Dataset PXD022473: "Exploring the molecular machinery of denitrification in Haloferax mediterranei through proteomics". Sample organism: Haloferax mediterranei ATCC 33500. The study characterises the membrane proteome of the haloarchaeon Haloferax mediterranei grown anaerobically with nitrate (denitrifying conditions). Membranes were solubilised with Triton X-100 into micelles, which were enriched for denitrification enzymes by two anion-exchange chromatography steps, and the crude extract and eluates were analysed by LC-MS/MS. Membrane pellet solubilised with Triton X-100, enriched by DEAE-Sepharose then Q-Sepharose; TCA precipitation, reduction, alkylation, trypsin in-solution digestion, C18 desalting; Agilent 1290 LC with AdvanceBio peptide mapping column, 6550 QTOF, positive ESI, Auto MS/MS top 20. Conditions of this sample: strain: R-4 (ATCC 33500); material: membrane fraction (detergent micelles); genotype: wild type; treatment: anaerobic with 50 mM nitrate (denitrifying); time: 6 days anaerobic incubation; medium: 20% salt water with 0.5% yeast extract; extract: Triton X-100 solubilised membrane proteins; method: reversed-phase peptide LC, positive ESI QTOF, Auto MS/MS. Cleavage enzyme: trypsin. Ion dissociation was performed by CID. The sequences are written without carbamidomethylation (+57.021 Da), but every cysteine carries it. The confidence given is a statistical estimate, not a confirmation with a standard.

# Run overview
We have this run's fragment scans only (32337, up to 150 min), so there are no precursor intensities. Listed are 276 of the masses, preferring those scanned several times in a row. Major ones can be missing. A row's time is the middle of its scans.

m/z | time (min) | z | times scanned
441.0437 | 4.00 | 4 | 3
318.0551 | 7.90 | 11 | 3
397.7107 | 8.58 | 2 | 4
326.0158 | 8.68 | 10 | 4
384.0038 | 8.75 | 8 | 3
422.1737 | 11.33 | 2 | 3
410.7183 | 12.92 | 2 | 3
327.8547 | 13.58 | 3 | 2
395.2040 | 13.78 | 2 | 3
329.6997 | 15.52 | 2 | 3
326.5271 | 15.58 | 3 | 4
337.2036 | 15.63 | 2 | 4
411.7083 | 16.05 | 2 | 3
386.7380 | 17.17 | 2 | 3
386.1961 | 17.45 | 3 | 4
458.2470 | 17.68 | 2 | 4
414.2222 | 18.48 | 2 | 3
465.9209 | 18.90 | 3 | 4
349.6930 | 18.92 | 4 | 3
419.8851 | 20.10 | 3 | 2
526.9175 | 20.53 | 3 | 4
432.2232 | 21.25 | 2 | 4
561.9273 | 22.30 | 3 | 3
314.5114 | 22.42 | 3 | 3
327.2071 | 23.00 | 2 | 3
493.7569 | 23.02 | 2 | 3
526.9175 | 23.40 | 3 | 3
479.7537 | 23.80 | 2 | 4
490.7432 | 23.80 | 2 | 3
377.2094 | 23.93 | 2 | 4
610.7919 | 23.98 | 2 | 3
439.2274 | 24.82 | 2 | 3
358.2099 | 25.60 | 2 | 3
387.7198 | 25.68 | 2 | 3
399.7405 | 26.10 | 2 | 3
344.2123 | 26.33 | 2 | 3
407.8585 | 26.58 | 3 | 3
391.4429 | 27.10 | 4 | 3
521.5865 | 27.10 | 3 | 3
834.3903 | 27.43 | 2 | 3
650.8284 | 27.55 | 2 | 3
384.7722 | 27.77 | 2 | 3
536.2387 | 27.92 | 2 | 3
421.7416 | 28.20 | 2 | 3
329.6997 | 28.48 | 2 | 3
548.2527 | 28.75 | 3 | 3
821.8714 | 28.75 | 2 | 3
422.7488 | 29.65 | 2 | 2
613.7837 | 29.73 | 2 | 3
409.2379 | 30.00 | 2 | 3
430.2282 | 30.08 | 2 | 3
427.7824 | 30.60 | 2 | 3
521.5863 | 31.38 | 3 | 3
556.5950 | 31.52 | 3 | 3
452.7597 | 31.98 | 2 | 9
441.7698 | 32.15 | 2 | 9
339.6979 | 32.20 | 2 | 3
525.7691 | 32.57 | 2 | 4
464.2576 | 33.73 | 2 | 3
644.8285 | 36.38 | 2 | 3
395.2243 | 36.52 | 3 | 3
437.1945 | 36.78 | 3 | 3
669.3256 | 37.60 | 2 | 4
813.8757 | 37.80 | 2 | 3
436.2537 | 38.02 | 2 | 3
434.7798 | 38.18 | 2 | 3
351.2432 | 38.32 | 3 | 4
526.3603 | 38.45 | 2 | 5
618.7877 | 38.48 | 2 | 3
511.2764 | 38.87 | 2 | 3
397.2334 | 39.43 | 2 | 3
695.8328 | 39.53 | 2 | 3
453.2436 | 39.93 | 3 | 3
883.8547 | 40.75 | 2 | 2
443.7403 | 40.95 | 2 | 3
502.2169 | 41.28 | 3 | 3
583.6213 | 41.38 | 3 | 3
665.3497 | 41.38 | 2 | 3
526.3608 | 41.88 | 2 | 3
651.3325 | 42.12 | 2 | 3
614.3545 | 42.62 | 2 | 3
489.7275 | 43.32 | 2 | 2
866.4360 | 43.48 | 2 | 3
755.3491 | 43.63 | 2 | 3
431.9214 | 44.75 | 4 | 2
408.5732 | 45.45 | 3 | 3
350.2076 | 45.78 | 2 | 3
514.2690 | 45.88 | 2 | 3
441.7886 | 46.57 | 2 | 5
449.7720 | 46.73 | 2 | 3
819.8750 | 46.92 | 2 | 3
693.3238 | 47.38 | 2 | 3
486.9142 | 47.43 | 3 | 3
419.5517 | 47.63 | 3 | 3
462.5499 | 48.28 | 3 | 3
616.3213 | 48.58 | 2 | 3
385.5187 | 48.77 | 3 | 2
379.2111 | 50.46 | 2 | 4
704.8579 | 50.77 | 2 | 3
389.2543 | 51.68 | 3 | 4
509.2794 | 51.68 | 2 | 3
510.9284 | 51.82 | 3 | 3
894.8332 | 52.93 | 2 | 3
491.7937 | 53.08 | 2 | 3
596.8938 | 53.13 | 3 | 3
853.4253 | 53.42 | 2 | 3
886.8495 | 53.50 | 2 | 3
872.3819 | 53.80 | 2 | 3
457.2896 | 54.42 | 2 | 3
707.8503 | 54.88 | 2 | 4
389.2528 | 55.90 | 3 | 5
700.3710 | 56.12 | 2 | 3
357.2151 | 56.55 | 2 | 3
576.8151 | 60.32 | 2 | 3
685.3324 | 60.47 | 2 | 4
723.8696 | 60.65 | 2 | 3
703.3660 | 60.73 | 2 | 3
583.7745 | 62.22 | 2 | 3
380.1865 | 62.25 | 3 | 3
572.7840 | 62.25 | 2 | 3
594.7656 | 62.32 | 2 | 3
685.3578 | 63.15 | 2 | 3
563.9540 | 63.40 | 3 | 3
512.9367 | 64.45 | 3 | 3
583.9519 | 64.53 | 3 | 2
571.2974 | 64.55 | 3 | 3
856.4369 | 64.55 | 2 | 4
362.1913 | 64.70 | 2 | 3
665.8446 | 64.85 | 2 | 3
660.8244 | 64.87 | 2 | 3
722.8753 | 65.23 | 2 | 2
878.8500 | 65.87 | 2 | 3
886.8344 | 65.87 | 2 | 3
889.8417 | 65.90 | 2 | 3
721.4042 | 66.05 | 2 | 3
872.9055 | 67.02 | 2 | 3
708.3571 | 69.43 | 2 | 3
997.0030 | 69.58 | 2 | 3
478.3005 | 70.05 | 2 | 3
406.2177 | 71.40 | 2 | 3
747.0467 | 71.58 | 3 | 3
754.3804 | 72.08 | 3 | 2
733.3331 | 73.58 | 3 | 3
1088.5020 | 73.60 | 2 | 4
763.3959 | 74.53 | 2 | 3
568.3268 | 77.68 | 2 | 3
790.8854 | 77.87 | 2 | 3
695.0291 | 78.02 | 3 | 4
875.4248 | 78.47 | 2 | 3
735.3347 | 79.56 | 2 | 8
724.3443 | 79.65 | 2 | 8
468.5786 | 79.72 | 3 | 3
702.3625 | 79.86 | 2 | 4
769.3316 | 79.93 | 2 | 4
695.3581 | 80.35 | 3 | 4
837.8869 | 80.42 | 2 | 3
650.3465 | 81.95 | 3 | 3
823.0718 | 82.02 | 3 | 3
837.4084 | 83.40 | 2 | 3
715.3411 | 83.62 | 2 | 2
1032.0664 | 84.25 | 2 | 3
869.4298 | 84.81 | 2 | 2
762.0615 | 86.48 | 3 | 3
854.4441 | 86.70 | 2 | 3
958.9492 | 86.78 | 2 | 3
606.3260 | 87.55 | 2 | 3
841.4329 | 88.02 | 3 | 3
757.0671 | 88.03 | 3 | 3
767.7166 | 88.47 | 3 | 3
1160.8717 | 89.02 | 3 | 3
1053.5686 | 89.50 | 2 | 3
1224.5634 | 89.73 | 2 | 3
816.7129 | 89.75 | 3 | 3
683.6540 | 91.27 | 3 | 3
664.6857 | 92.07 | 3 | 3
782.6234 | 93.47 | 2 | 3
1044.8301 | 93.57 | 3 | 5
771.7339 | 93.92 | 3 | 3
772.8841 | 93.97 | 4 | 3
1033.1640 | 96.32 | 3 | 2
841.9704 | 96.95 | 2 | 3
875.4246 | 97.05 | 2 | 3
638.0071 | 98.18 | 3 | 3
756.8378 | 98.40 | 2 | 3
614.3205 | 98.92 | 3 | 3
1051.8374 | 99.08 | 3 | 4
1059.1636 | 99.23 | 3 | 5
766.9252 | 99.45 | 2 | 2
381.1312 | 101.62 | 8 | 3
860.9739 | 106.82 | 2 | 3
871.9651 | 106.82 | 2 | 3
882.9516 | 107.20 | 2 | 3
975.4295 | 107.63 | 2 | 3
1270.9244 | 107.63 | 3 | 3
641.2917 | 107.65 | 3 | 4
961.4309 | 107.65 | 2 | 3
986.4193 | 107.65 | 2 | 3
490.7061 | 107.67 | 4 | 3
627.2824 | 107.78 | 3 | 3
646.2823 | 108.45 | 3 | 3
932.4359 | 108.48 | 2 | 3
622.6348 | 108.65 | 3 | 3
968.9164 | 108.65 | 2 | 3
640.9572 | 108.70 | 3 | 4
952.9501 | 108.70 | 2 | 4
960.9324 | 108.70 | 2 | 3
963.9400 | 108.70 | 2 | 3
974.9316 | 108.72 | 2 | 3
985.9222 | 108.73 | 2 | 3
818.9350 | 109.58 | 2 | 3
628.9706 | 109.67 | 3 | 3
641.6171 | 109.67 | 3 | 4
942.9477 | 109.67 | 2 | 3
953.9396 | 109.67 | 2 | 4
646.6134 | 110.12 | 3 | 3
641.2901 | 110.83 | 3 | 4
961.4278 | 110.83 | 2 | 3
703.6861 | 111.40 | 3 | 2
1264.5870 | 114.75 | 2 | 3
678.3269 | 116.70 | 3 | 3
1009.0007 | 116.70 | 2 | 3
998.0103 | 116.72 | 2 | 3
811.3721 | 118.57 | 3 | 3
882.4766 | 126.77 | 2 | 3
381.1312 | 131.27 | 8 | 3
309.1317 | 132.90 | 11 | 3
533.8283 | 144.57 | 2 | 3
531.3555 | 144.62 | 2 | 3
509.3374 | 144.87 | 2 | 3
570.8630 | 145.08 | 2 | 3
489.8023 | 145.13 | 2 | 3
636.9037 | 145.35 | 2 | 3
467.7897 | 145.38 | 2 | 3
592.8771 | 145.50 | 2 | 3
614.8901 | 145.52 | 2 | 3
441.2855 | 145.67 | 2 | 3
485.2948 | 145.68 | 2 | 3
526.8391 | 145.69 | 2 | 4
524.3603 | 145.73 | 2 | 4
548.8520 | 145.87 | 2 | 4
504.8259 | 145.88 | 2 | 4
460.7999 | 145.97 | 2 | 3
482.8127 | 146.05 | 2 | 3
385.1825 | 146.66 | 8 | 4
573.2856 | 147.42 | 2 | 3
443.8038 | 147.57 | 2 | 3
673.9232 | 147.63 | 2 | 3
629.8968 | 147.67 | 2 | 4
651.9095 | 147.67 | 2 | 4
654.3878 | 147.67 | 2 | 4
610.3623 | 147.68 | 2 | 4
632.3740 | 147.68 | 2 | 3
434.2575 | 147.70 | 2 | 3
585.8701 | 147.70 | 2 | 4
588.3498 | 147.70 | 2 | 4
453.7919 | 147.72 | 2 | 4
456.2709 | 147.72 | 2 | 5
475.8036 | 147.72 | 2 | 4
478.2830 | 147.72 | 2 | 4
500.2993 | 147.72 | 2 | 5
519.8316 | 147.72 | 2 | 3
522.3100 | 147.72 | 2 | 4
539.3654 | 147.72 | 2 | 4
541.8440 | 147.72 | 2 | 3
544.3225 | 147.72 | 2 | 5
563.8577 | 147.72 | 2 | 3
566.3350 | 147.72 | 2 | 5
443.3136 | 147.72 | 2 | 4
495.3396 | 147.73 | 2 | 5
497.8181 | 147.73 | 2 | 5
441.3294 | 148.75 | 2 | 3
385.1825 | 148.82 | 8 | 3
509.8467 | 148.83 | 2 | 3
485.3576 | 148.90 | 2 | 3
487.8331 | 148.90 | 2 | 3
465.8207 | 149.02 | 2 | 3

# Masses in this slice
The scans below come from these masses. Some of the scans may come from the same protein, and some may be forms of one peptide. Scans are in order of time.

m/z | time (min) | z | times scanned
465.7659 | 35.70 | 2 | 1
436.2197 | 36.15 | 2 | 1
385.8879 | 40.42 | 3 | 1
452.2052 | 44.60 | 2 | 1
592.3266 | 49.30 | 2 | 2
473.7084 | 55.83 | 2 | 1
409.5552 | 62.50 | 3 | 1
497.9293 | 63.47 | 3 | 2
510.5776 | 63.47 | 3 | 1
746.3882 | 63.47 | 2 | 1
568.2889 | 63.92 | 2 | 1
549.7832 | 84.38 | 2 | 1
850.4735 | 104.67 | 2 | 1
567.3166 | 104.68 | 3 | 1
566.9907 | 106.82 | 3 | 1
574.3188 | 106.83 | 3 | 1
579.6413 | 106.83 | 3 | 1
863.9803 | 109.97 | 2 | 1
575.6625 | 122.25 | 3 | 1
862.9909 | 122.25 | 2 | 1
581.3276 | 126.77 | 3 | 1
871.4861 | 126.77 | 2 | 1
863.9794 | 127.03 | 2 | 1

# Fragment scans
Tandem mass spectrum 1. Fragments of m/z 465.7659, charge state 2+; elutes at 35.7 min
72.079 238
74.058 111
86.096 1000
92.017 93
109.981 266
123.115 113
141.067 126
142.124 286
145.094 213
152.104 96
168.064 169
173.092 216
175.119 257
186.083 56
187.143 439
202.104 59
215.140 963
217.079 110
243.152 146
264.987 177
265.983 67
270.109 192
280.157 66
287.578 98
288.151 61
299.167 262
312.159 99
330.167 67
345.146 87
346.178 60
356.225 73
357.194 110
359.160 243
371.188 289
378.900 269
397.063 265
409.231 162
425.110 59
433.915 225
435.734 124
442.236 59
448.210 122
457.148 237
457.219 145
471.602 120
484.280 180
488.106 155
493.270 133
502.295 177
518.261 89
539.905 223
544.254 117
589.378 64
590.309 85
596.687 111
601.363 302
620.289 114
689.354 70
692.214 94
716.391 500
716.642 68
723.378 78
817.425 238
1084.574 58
Best hit: ITDVEVVR (almost certain)
Source protein: Probable cyclic pyranopterin monophosphate synthase (moaC, I3R4H6)
Fragment ions: y1 +R = 175.119 | y4 +EVV = 502.295 | y5 +V = 601.363 | y6 +D = 716.391 | y7 +T = 817.425 | y7 2+ = 409.231 | b2 +IT = 215.140 | b3 +D = 330.167 | y3-NH3 = 356.225 | y4-H2O = 484.280 | b3-H2O = 312.159 | a2 = 187.143 | imm(V) = 72.079 | imm(L/I) = 86.096

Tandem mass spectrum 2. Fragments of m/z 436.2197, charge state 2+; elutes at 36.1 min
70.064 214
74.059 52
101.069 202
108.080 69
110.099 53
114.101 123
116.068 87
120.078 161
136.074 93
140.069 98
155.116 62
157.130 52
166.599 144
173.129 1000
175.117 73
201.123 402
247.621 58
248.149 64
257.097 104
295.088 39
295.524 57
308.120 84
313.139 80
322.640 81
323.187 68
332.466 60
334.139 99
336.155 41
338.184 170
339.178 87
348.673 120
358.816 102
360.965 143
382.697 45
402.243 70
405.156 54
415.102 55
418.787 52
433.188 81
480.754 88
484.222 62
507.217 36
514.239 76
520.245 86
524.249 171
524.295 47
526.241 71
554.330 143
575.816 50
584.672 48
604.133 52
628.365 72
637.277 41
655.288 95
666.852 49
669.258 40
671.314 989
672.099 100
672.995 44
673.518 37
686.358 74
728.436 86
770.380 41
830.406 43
Best hit: TVFGEYR (highly likely)
Source protein: Phosphoesterase (hflC, I3R2N0)
Fragment ions: y1 +R = 175.117 | y2 +Y = 338.184 | y4 +GE = 524.249 | y5 +F = 671.314 | y5 2+ = 336.155 | y6 +V = 770.380 | b2 +TV = 201.123 | y4-NH3 = 507.217 | a2 = 173.129 | int. FGE = 334.139 | imm(T) = 74.059 | imm(Y) = 136.074

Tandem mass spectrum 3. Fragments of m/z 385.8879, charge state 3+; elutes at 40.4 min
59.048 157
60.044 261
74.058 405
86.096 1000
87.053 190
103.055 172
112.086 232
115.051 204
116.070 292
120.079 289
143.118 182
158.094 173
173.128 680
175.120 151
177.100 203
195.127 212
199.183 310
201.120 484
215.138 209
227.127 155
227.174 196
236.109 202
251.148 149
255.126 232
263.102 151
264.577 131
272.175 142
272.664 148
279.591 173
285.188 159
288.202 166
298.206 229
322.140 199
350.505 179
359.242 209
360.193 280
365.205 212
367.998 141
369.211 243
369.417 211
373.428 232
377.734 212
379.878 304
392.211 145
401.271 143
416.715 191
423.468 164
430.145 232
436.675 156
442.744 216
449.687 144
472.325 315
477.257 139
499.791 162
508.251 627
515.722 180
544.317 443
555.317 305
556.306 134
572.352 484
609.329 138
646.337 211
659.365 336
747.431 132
Best hit: GTIHLSASTIR (almost certain)
Source protein: Probable cyclic pyranopterin monophosphate synthase (moaC, I3R4H6)
Fragment ions: y1 +R = 175.120 | y2 +I = 288.202 | y3 2+ +T = 195.127 | y7 = 747.431 | y8 2+ +H = 442.744 | b6 = 609.329 | y1-NH3 = 158.094 | parent-H2O 3+ = 379.878 | imm(S) = 60.044 | imm(T) = 74.058 | imm(L/I) = 86.096 | imm(R-NH3) = 112.086

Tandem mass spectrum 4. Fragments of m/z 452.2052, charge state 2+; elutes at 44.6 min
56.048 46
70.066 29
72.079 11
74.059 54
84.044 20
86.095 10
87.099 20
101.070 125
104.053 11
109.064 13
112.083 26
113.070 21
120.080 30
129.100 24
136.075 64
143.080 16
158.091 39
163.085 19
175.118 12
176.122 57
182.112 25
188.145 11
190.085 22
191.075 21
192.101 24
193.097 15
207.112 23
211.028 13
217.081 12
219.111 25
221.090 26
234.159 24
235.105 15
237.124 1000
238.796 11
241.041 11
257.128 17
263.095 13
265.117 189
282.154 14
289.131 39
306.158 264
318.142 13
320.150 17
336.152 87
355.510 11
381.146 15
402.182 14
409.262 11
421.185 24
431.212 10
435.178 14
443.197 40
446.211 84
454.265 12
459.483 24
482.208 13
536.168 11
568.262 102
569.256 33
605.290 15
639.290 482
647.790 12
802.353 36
Best hit: TYAFDMR (almost certain)
Source protein: Phosphoesterase (hflC, I3R2N0)
Fragment ions: y1 +R = 175.118 | y2 +M = 306.158 | y3 +D = 421.185 | y5 +AF = 639.290 | y5 2+ = 320.150 | y6 +Y = 802.353 | b2 +TY = 265.117 | b3 +A = 336.152 | y1-NH3 = 158.091 | y2-NH3 = 289.131 | b3-H2O = 318.142 | a1 = 74.059 | a2 = 237.124 | parent-H2O 2+ = 443.197 | int. YA-CO = 207.112 | int. AF = 219.111 | int. YA = 235.105 | imm(M) = 104.053 | imm(F) = 120.080 | imm(Y) = 136.075

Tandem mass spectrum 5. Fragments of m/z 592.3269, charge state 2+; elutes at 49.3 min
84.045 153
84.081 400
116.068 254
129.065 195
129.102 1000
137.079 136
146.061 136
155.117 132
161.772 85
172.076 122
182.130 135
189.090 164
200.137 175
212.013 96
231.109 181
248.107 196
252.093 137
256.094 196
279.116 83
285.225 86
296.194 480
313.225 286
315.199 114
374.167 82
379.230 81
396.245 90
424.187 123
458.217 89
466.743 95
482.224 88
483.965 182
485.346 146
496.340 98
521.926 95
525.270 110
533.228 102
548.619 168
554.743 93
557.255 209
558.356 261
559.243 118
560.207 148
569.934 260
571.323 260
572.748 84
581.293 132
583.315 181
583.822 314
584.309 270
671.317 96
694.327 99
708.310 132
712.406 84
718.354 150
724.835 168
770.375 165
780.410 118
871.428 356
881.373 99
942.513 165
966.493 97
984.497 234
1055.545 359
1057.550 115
Best hit: KALTVFGEYR (almost certain)
Source protein: Phosphoesterase (hflC, I3R2N0)
Fragment ions: y5 = 671.317 | y6 +V = 770.375 | y7 +T = 871.428 | y8 +L = 984.497 | y9 +A = 1055.545 | b2 +KA = 200.137 | b3 +L = 313.225 | y8-H2O = 966.493 | b2-H2O = 182.130 | b3-NH3 = 296.194 | a3 = 285.225 | parent-H2O 2+ = 583.315 | parent-NH3 2+ = 583.822 | imm(E-H2O) = 84.045 | imm(K-NH3) = 84.081

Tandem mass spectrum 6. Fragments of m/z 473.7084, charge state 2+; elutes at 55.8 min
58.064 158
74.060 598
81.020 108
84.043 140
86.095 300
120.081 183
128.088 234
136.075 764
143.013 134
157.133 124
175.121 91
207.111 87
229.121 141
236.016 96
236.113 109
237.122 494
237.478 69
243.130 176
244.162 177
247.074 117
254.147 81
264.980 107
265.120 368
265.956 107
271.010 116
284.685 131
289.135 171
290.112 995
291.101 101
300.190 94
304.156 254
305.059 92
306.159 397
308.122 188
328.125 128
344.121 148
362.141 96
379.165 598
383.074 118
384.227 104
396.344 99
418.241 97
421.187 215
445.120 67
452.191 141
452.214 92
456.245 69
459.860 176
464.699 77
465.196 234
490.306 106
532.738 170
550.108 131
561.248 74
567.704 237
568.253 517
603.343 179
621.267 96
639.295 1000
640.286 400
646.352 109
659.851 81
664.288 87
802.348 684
Compared with scan 4, this peptide measures about 43.01 Da heavier. The peaks in common include that scan's y1, y2, y3, y5 and y6. Moved by the same mass: scan 4's b2 to 308.122, b3 to 379.165.
Best hit: (+43.01)-TYAFDMR (highly likely)
Source protein: Phosphoesterase (hflC, I3R2N0)
Fragment ions: y1 +R = 175.121 | y2 +M = 306.159 | y3 +D = 421.187 | y4 +F = 568.253 | y5 +A = 639.295 | y6 +Y = 802.348 | b2 +(+43.01)-TY = 308.122 | b3 +A = 379.165 | y2-NH3 = 289.135 | b2-H2O = 290.112 | parent-H2O 2+ = 464.699 | parent-NH3 2+ = 465.196 | int. DM = 247.074 | imm(T) = 74.060 | imm(F) = 120.081 | imm(Y) = 136.075

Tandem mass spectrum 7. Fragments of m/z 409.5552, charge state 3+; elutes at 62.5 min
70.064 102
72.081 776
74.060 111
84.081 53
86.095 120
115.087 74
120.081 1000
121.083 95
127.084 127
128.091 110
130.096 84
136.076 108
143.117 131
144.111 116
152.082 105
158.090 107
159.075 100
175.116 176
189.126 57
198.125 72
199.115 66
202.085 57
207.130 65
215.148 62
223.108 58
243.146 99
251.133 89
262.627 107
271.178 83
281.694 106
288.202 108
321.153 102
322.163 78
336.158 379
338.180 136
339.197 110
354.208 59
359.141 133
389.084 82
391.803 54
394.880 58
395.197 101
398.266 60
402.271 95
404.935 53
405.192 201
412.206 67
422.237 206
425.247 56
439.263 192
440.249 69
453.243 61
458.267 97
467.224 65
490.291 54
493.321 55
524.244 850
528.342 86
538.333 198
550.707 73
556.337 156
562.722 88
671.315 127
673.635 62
Relative to scan 2, the neutral mass is about 355.22 Da heavier. The peaks in common include that scan's y1, y2, y4, y5 and y5 2+. Moved by the same mass: that scan's b2 to 556.337 (b5 here).
Best hit: K(+43.01)ALTVFGEYR (more likely than not); (+43.01)-KALTVFGEYR (less likely)
Source protein: Phosphoesterase (hflC, I3R2N0)
Fragment ions (best match): y1 +R = 175.116 | y2 +Y = 338.180 | y3 +E = 467.224 | y4 +G = 524.244 | y4 2+ = 262.627 | y5 +F = 671.315 | y5 2+ = 336.158 | b2 +K(+43.01)A = 243.146 | b5 +LTV = 556.337 | y1-NH3 = 158.090 | y2-NH3 = 321.153 | b3-NH3 = 339.197 | b4-H2O = 439.263 | b4-NH3 = 440.249 | b5-H2O = 538.333 | a1 = 144.111 | a2 = 215.148 | imm(V) = 72.081 | imm(T) = 74.060 | imm(L/I) = 86.095 | imm(F) = 120.081 | imm(Y) = 136.076 | imm(F) isotope = 121.083

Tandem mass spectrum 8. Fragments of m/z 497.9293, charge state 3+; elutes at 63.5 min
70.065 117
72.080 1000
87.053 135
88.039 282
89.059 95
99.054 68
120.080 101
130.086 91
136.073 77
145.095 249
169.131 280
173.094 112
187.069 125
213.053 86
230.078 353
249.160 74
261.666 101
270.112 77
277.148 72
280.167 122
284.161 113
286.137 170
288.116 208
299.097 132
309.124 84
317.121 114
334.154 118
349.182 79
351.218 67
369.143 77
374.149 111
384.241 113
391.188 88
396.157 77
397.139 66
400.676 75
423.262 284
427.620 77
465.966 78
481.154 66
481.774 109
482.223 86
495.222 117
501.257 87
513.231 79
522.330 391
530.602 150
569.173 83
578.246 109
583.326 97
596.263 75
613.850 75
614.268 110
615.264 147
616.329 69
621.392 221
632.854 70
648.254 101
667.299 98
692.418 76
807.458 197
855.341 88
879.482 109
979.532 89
Best hit: DNSPVTADAVVYIK (almost certain)
Source protein: Phosphoesterase (hflC, I3R2N0)
Fragment ions: y3 +YIK = 423.262 | y4 +V = 522.330 | y4 2+ = 261.666 | y5 +V = 621.392 | y7 +DA = 807.458 | y9 +TA = 979.532 | b2 +DN = 230.078 | b5 +SPV = 513.231 | b6 +T = 614.268 | y1-NH3 = 130.086 | b2-NH3 = 213.053 | b3-H2O = 299.097 | b4-H2O = 396.157 | b4-NH3 = 397.139 | b5-H2O = 495.222 | b6-H2O = 596.263 | b7-H2O = 667.299 | a1 = 88.039 | int. AD = 187.069 | int. SPV = 284.161 | int. DAV = 286.137 | int. TAD = 288.116 | imm(P) = 70.065 | imm(V) = 72.080 | imm(N) = 87.053 | imm(Y) = 136.073

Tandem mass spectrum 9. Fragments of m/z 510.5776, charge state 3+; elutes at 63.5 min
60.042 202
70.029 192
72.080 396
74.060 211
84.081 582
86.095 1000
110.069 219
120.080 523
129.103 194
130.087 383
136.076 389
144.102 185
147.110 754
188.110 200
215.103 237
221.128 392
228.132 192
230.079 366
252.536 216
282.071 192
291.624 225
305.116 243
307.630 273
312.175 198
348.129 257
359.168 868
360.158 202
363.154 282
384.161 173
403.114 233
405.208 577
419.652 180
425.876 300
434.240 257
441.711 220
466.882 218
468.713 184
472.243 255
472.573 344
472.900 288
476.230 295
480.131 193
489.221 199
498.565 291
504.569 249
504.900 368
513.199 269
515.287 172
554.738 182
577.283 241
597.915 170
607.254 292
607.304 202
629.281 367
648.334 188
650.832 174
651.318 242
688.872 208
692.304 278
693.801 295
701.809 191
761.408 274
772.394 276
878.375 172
Best hit: unidentified

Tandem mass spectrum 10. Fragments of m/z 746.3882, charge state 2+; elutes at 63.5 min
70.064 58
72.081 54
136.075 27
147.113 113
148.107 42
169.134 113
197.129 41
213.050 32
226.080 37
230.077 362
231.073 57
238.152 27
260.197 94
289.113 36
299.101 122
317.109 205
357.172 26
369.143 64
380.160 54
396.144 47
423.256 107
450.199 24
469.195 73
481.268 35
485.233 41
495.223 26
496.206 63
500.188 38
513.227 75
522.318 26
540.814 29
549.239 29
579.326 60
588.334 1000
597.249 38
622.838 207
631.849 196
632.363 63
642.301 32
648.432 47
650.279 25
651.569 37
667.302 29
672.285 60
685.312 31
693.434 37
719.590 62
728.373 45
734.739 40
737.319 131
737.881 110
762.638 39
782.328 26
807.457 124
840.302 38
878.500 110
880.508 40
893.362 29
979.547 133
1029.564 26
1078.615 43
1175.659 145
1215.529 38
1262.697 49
Same neutral mass as scan 8, at another charge and at about the same time. Shared peaks include scan 8's b2, b5, y3, y4, y7 and y9.
Best hit: DNSPVTADAVVYIK (almost certain)
Source protein: Phosphoesterase (hflC, I3R2N0)
Fragment ions: y1 +K = 147.113 | y2 +I = 260.197 | y3 +Y = 423.256 | y4 +V = 522.318 | y7 +DAV = 807.457 | y8 +A = 878.500 | y9 +T = 979.547 | y10 +V = 1078.615 | y11 +P = 1175.659 | y11 2+ = 588.334 | y12 +S = 1262.697 | y12 2+ = 631.849 | b2 +DN = 230.077 | b3 +S = 317.109 | b5 +PV = 513.227 | b7 +TA = 685.312 | y9-H2O 2+ = 481.268 | y11-H2O 2+ = 579.326 | y12-H2O 2+ = 622.838 | b2-NH3 = 213.050 | b3-H2O = 299.101 | b4-H2O = 396.144 | b5-H2O = 495.223 | b5-NH3 = 496.206 | b6-NH3 = 597.249 | b7-H2O = 667.302 | b8-H2O = 782.328 | b12-NH3 = 1215.529 | a3 = 289.113 | a5 = 485.233 | parent-NH3 2+ = 737.881 | int. PV-CO = 169.134 | int. PV = 197.129 | imm(P) = 70.064 | imm(V) = 72.081 | imm(Y) = 136.075

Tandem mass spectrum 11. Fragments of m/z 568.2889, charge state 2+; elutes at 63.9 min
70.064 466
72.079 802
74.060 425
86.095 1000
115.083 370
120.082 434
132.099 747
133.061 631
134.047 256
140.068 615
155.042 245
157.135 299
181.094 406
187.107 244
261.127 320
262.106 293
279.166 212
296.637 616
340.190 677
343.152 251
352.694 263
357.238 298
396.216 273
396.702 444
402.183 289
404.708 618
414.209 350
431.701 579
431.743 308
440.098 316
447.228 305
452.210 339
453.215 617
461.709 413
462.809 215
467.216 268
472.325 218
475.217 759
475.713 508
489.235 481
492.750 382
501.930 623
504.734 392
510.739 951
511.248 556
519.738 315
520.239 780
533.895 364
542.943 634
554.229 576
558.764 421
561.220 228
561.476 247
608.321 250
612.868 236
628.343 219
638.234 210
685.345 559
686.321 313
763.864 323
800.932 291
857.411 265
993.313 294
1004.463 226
Best hit: RQEQLDSFL (highly likely)
Source protein: Small CPxCG-related zinc finger protein (HFX_0306, I3R1D5)
Fragment ions: y2 +FL = 279.166 | b3 +RQE = 414.209 | b7 = 857.411 | b8 +F = 1004.463 | imm(L/I) = 86.095 | imm(F) = 120.082

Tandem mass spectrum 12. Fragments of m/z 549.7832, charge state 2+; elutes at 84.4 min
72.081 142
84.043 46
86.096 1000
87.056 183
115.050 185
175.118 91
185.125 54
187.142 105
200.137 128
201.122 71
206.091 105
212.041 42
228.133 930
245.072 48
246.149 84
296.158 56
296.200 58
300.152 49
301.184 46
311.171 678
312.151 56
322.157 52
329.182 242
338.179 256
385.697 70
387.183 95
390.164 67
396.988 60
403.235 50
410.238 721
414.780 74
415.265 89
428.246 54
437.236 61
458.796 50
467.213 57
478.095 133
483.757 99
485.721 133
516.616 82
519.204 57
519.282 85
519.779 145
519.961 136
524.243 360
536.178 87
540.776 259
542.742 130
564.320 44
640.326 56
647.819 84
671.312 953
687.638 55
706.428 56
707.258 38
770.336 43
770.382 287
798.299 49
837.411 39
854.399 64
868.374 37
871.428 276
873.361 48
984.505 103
Against scan 5, this peptide measures about 85.09 Da lighter. Shared peaks include that scan's y5, y6, y7 and y8. Moved by the same mass: scan 5's b2 to 115.050 (b1 here), b3 to 228.133 (b2 here).
Best hit: (+43.01)-ALTVFGEYR (highly likely)
Source protein: Phosphoesterase (hflC, I3R2N0)
Fragment ions: y1 +R = 175.118 | y2 +Y = 338.179 | y4 +GE = 524.243 | y5 +F = 671.312 | y6 +V = 770.382 | y6 2+ = 385.697 | y7 +T = 871.428 | y8 +L = 984.505 | b1 +(+43.01)-A = 115.050 | b2 +L = 228.133 | b3 +T = 329.182 | b4 +V = 428.246 | y7-NH3 = 854.399 | y8-H2O 2+ = 483.757 | b3-H2O = 311.171 | b4-H2O = 410.238 | a1 = 87.056 | a2 = 200.137 | a3 = 301.184 | parent-H2O 2+ = 540.776 | int. TV = 201.122 | imm(V) = 72.081 | imm(E-H2O) = 84.043 | imm(L/I) = 86.096

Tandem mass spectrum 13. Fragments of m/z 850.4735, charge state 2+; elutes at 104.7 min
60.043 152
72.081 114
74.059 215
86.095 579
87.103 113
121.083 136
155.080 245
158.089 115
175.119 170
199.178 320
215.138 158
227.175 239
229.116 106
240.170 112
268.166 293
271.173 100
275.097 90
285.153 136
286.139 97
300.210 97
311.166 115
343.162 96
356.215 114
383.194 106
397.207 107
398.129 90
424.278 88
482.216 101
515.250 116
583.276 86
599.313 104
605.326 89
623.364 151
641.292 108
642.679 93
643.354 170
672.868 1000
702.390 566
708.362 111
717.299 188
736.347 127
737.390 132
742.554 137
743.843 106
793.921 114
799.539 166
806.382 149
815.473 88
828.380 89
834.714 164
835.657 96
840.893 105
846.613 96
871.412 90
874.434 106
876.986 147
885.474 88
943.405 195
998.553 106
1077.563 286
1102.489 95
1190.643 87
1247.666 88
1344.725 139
Best hit: LLEPGIN(+0.98)FIPPFVSR (highly likely)
Source protein: Phosphoesterase (hflC, I3R2N0)
Fragment ions: y1 +R = 175.119 | y5 = 605.326 | y6 +P = 702.390 | y7 +I = 815.473 | y9 +N(+0.98)F = 1077.563 | y10 +I = 1190.643 | y11 +G = 1247.666 | y12 +P = 1344.725 | y12 2+ = 672.868 | y13 2+ +E = 737.390 | y14 2+ +L = 793.921 | b2 +LL = 227.175 | b3 +E = 356.215 | b6 +PGI = 623.364 | b8 +N(+0.98)F = 885.474 | b9 +I = 998.553 | y1-NH3 = 158.089 | a2 = 199.178 | int. PG = 155.080 | int. IN(+0.98) = 229.116 | int. PGI = 268.166 | int. GIN(+0.98) = 286.139 | int. PGIN(+0.98) = 383.194 | int. LEPG = 397.207 | imm(V) = 72.081 | imm(L/I) = 86.095

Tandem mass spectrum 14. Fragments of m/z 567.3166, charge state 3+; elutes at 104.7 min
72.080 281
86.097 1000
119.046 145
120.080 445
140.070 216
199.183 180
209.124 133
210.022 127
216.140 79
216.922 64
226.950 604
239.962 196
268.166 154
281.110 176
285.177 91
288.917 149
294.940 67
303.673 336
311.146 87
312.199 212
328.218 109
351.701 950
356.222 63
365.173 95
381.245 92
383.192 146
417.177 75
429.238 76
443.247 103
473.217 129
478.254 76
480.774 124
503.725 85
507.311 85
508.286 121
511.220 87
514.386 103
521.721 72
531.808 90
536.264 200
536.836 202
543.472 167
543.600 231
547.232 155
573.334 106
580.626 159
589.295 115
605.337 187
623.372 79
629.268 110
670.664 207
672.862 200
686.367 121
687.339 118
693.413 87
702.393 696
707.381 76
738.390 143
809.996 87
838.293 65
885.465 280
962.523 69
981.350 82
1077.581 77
The same neutral mass as scan 13, at another charge and at about the same time. The peaks in common include scan 13's b3, b6, b8, y5, y6, y9 and y12 2+.
Best hit: LLEPGIN(+0.98)FIPPFVSR (almost certain)
Source protein: Phosphoesterase (hflC, I3R2N0)
Fragment ions: y4 = 508.286 | y5 +P = 605.337 | y6 +P = 702.393 | y6 2+ = 351.701 | y8 +FI = 962.523 | y9 +N(+0.98) = 1077.581 | y12 2+ +PGI = 672.862 | b3 +LLE = 356.222 | b6 +PGI = 623.372 | b7 +N(+0.98) = 738.390 | b8 +F = 885.465 | a2 = 199.183 | a3 = 328.218 | int. PGI = 268.166 | int. PGIN(+0.98) = 383.192 | imm(V) = 72.080 | imm(L/I) = 86.097 | imm(F) = 120.080

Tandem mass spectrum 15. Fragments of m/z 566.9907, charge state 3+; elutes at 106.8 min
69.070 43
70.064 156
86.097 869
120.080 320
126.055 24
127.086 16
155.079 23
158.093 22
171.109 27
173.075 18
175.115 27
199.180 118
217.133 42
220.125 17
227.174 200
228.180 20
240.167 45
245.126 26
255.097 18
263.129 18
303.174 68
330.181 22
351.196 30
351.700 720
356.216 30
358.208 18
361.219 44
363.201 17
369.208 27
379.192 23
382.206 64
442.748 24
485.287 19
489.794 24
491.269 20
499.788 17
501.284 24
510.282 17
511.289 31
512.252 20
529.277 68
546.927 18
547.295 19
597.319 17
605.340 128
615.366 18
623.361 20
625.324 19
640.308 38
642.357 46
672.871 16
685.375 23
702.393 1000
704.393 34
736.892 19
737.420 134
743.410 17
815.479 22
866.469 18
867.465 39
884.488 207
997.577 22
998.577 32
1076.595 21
Compared with scan 14, the neutral mass is about 0.98 Da lighter. Recurring here: scan 14's b3, y5, y6 and y6 2+. Moved by the same mass: that scan's b7 to 737.420, b8 to 884.488, y9 to 1076.595.
Best hit: LLEPGINFIPPFVSR (almost certain)
Source protein: Phosphoesterase (hflC, I3R2N0)
Fragment ions: y3 +VSR = 361.219 | y5 +PF = 605.340 | y5 2+ = 303.174 | y6 +P = 702.393 | y6 2+ = 351.700 | y7 +I = 815.479 | y9 +NF = 1076.595 | y13 2+ = 736.892 | b2 +LL = 227.174 | b3 +E = 356.216 | b7 = 737.420 | b8 +F = 884.488 | b9 +I = 997.577 | y1-NH3 = 158.093 | y2-NH3 = 245.126 | y6-NH3 = 685.375 | b8-H2O = 866.469 | b8-NH3 = 867.465 | a2 = 199.180 | int. PGIN = 382.206 | int. PGINF = 529.277 | int. PGINFI = 642.357 | imm(P) = 70.064 | imm(L/I) = 86.097 | imm(F) = 120.080

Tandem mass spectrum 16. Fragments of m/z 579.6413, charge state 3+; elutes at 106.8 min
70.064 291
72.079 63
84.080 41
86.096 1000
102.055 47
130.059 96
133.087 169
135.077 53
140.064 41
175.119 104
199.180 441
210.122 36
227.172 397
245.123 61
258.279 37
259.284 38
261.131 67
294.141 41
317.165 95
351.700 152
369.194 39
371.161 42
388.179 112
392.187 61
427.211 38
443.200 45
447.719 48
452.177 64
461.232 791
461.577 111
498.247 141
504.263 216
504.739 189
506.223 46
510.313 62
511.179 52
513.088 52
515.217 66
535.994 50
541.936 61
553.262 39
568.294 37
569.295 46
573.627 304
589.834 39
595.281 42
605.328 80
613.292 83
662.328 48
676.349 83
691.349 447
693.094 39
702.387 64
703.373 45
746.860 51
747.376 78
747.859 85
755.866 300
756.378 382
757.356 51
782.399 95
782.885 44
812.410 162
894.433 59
Best hit: no reliable match

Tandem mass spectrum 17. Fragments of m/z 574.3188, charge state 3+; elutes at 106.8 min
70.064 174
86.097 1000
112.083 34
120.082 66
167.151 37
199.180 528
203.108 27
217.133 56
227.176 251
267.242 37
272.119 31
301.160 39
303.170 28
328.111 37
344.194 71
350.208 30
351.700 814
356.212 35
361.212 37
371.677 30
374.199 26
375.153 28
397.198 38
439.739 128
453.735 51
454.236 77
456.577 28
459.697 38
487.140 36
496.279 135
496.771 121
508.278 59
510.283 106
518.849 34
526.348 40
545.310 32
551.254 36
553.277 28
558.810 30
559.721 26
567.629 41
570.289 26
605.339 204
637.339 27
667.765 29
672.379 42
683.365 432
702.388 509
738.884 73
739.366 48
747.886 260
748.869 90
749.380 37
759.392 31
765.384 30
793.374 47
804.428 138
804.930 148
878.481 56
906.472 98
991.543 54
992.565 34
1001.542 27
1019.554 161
Best hit: unidentified

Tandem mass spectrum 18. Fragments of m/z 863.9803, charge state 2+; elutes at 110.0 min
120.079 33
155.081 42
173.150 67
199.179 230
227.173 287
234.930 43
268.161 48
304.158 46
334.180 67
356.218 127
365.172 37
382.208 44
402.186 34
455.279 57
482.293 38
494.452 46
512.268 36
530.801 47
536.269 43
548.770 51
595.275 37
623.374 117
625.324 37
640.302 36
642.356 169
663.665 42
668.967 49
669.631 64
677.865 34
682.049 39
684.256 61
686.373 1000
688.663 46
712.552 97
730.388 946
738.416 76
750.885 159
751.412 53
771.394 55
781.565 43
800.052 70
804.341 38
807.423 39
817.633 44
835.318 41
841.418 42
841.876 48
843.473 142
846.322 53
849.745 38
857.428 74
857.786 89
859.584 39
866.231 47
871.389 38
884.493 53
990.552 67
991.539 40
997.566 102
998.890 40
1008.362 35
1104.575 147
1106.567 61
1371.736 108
Against scan 15, the neutral mass is about 28.00 Da heavier. The peaks in common include scan 15's b2, b3, b8 and b9. Shifted by that mass, divided by the ion's charge: scan 15's y6 to 730.388, y7 to 843.473, y9 to 1104.575, y13 2+ to 750.885.
Best hit: LLEPGINFIPPFVS(+27.99)R (more likely than not)
Source protein: Phosphoesterase (hflC, I3R2N0), if the peptide is right
Fragment ions: y6 = 730.388 | y7 +I = 843.473 | y8 +F = 990.552 | y9 +N = 1104.575 | y12 +PGI = 1371.736 | y12 2+ = 686.373 | y13 2+ +E = 750.885 | y14 2+ +L = 807.423 | b2 +LL = 227.173 | b3 +E = 356.218 | b6 +PGI = 623.374 | b8 +NF = 884.493 | b9 +I = 997.566 | y12-NH3 2+ = 677.865 | a2 = 199.179 | int. PG = 155.081 | int. PGIN = 382.208 | int. PGINFI = 642.356 | imm(F) = 120.079

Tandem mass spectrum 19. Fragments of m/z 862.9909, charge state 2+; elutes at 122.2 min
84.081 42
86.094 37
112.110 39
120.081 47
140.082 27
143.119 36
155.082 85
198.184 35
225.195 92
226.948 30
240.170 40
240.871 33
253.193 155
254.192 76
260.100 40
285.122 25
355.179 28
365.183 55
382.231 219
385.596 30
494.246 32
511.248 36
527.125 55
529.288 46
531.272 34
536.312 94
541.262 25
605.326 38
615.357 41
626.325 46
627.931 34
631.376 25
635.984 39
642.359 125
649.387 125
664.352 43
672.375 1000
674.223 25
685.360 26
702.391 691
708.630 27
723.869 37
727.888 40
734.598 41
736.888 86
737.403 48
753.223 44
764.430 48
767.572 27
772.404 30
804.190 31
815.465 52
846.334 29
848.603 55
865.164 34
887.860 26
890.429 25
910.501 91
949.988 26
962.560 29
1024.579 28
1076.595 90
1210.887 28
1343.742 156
Against scan 15, this peptide measures about 26.02 Da heavier. Shared peaks include scan 15's y6, y7, y9 and y13 2+. Moved by the same mass: that scan's b2 to 253.193, b3 to 382.231, b8 to 910.501.
Best hit: (+26.02)-LLEPGINFIPPFVSR (highly likely)
Source protein: Phosphoesterase (hflC, I3R2N0)
Fragment ions: y6 = 702.391 | y7 +I = 815.465 | y8 +F = 962.560 | y9 +N = 1076.595 | y12 +PGI = 1343.742 | y12 2+ = 672.375 | y13 2+ +E = 736.888 | b2 +(+26.02)-LL = 253.193 | b3 +E = 382.231 | b5 +PG = 536.312 | b6 +I = 649.387 | b8 +NF = 910.501 | y6-NH3 = 685.360 | y13-H2O 2+ = 727.888 | b6-H2O = 631.376 | a1 = 112.110 | a2 = 225.195 | int. PG = 155.082 | int. PGINFI = 642.359 | imm(L/I) = 86.094 | imm(F) = 120.081

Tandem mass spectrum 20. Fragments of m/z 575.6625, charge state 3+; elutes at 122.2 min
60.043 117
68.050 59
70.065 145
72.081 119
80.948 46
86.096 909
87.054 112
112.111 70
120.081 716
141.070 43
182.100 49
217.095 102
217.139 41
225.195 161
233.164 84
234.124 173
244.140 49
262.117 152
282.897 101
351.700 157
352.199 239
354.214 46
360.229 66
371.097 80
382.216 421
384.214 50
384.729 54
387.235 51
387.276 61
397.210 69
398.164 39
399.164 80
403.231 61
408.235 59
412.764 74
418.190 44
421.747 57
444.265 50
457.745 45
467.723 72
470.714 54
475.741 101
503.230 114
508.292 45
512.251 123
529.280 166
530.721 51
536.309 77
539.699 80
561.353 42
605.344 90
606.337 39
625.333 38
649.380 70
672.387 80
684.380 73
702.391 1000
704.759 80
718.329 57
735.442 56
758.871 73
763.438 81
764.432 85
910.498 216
Same neutral mass as scan 19, in a different charge state and at about the same time. Shared peaks include that scan's b5, b6, b8, y6 and y12 2+.
Best hit: (+26.02)-LLEPGINFIPPFVSR (highly likely)
Source protein: Phosphoesterase (hflC, I3R2N0)
Fragment ions: y4 = 508.292 | y5 +P = 605.344 | y6 +P = 702.391 | y6 2+ = 351.700 | y7 2+ +I = 408.235 | y12 2+ = 672.387 | b5 = 536.309 | b6 +I = 649.380 | b7 +N = 763.438 | b8 +F = 910.498 | y2-H2O = 244.140 | y6-H2O = 684.380 | a1 = 112.111 | a2 = 225.195 | a7 = 735.442 | int. NF-CO = 234.124 | int. NF = 262.117 | int. LEPG = 397.210 | int. PGINF = 529.280 | imm(P) = 70.065 | imm(V) = 72.081 | imm(L/I) = 86.096 | imm(N) = 87.054 | imm(F) = 120.081

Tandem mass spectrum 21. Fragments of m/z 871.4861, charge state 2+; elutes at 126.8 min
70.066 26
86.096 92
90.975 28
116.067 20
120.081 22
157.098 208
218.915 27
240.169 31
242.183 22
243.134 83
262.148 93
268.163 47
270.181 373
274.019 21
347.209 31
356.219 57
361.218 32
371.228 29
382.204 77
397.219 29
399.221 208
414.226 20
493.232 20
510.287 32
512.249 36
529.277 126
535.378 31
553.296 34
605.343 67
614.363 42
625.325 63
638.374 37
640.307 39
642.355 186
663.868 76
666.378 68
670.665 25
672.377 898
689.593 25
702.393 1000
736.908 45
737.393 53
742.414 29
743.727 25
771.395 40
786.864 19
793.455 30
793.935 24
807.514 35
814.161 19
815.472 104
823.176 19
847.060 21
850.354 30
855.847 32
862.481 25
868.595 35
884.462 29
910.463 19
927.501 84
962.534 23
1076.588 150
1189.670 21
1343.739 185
Compared with scan 15, this peptide measures about 43.01 Da heavier. Shared peaks include that scan's y3, y5, y6, y7, y9 and y13 2+. Moved by the same mass: scan 15's b2 to 270.181, b3 to 399.221, b8 to 927.501.
Best hit: (+43.01)-LLEPGINFIPPFVSR (highly likely)
Source protein: Phosphoesterase (hflC, I3R2N0)
Fragment ions: y2 +SR = 262.148 | y3 +V = 361.218 | y5 +PF = 605.343 | y6 +P = 702.393 | y7 +I = 815.472 | y8 +F = 962.534 | y9 +N = 1076.588 | y10 +I = 1189.670 | y12 +PG = 1343.739 | y12 2+ = 672.377 | y13 2+ +E = 736.908 | y14 2+ +L = 793.455 | b1 +(+43.01)-L = 157.098 | b2 +L = 270.181 | b3 +E = 399.221 | b5 +PG = 553.296 | b6 +I = 666.378 | b8 +NF = 927.501 | y12-NH3 2+ = 663.868 | b8-NH3 = 910.463 | a2 = 242.183 | a3 = 371.228 | parent-H2O 2+ = 862.481 | int. LE = 243.134 | int. PGI = 268.163 | int. PGINF = 529.277 | int. PGINFI = 642.355 | imm(P) = 70.066 | imm(L/I) = 86.096 | imm(F) = 120.081

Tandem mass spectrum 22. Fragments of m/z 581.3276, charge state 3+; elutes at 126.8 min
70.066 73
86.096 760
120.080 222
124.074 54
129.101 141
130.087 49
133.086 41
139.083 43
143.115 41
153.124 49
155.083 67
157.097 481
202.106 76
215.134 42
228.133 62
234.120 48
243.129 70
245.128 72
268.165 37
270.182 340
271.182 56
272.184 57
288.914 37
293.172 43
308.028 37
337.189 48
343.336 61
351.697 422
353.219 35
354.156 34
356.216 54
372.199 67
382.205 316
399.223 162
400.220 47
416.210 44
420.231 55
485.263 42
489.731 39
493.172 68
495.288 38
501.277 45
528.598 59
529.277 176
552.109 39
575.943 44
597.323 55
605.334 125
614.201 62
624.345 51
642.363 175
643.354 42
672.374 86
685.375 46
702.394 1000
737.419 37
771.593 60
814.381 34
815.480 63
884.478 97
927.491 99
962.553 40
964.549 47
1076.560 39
The same neutral mass as scan 21, at another charge and at about the same time. The peaks in common include scan 21's b2, b3, b8, y5, y6, y7, y8 and y12 2+.
Best hit: (+43.01)-LLEPGINFIPPFVSR (highly likely)
Source protein: Phosphoesterase (hflC, I3R2N0)
Fragment ions: y5 = 605.334 | y6 +P = 702.394 | y6 2+ = 351.697 | y7 +I = 815.480 | y8 +F = 962.553 | y12 2+ = 672.374 | b1 +(+43.01)-L = 157.097 | b2 +L = 270.182 | b3 +E = 399.223 | b8 = 927.491 | y2-NH3 = 245.128 | y6-NH3 = 685.375 | a1 = 129.101 | int. PG = 155.083 | int. IN = 228.133 | int. PGI = 268.165 | int. PGIN = 382.205 | int. PGINF = 529.277 | int. PGINFI = 642.363 | imm(P) = 70.066 | imm(L/I) = 86.096 | imm(F) = 120.080

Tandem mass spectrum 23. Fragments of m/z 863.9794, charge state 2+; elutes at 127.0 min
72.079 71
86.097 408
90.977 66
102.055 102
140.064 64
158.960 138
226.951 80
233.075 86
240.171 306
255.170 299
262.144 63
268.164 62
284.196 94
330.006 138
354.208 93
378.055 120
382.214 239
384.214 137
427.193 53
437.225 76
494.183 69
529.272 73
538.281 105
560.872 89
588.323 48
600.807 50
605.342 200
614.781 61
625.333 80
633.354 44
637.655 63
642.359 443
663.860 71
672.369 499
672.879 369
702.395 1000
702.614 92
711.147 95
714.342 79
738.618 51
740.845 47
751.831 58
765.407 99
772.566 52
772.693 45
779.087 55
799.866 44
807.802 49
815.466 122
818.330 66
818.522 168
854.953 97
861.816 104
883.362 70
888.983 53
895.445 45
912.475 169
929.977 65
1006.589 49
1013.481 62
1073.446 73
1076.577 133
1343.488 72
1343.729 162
Relative to scan 15, this peptide measures about 27.99 Da heavier. Recurring here: that scan's y5, y6, y7 and y9. Shifted by that mass: that scan's b2 to 255.170, b3 to 384.214, b7 to 765.407, b8 to 912.475.
Best hit: (+27.99)-LLEPGINFIPPFVSR (more likely than not)
Source protein: Phosphoesterase (hflC, I3R2N0), if the peptide is right
Fragment ions: y2 +SR = 262.144 | y5 +PFV = 605.342 | y6 +P = 702.395 | y7 +I = 815.466 | y9 +NF = 1076.577 | y12 +PGI = 1343.729 | y12 2+ = 672.369 | b2 +(+27.99)-LL = 255.170 | b3 +E = 384.214 | b5 +PG = 538.281 | b7 +IN = 765.407 | b8 +F = 912.475 | y5-NH3 = 588.323 | y12-NH3 2+ = 663.860 | b6-H2O = 633.354 | b8-NH3 = 895.445 | parent-H2O 2+ = 854.953 | int. PGI = 268.164 | int. PGINF = 529.272 | int. PGINFI = 642.359 | imm(V) = 72.079 | imm(L/I) = 86.097 | imm(E) = 102.055

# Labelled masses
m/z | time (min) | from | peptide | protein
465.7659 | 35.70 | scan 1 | ITDVEVVR | moaC
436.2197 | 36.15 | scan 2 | TVFGEYR | hflC
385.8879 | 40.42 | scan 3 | GTIHLSASTIR | moaC
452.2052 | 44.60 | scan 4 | TYAFDMR | hflC
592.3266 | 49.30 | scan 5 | KALTVFGEYR | hflC
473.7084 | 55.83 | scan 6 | (+43.01)-TYAFDMR | hflC
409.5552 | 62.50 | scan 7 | K(+43.01)ALTVFGEYR (site uncertain) | hflC
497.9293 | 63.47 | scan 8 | DNSPVTADAVVYIK | hflC
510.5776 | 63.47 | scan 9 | not assigned | -
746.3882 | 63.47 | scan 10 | DNSPVTADAVVYIK | hflC
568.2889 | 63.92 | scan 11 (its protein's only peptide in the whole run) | RQEQLDSFL | Small CPxCG-related zinc finger protein (I3R1D5) (rests on one peptide)
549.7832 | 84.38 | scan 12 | (+43.01)-ALTVFGEYR | hflC
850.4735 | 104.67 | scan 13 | LLEPGIN(+0.98)FIPPFVSR | hflC
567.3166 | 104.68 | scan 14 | LLEPGIN(+0.98)FIPPFVSR | hflC
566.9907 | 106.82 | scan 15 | LLEPGINFIPPFVSR | hflC
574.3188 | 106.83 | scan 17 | not assigned | -
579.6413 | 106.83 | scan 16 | not assigned | -
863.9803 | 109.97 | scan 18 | LLEPGINFIPPFVS(+27.99)R (uncertain) | hflC, if the peptide is right
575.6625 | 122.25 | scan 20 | (+26.02)-LLEPGINFIPPFVSR | hflC
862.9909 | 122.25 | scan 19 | (+26.02)-LLEPGINFIPPFVSR | hflC
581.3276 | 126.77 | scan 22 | (+43.01)-LLEPGINFIPPFVSR | hflC
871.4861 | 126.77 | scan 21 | (+43.01)-LLEPGINFIPPFVSR | hflC
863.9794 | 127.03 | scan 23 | (+27.99)-LLEPGINFIPPFVSR (uncertain) | hflC, if the peptide is right

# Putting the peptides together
- Scans 1 and 3: 2 peptides of Probable cyclic pyranopterin monophosphate synthase (moaC, I3R4H6). These scans cover residues 52-62 and 164-171 of its 176 residues.
- Scans 2, 4, 5, 6, 7, 8, 10, 12, 13, 14, 15, 19, 20, 21 and 22: 6 peptides of Phosphoesterase (hflC, I3R2N0). These scans cover residues 42-51, 53-74 and 89-102 of its 426 residues. Scans 18 and 23 may belong here too.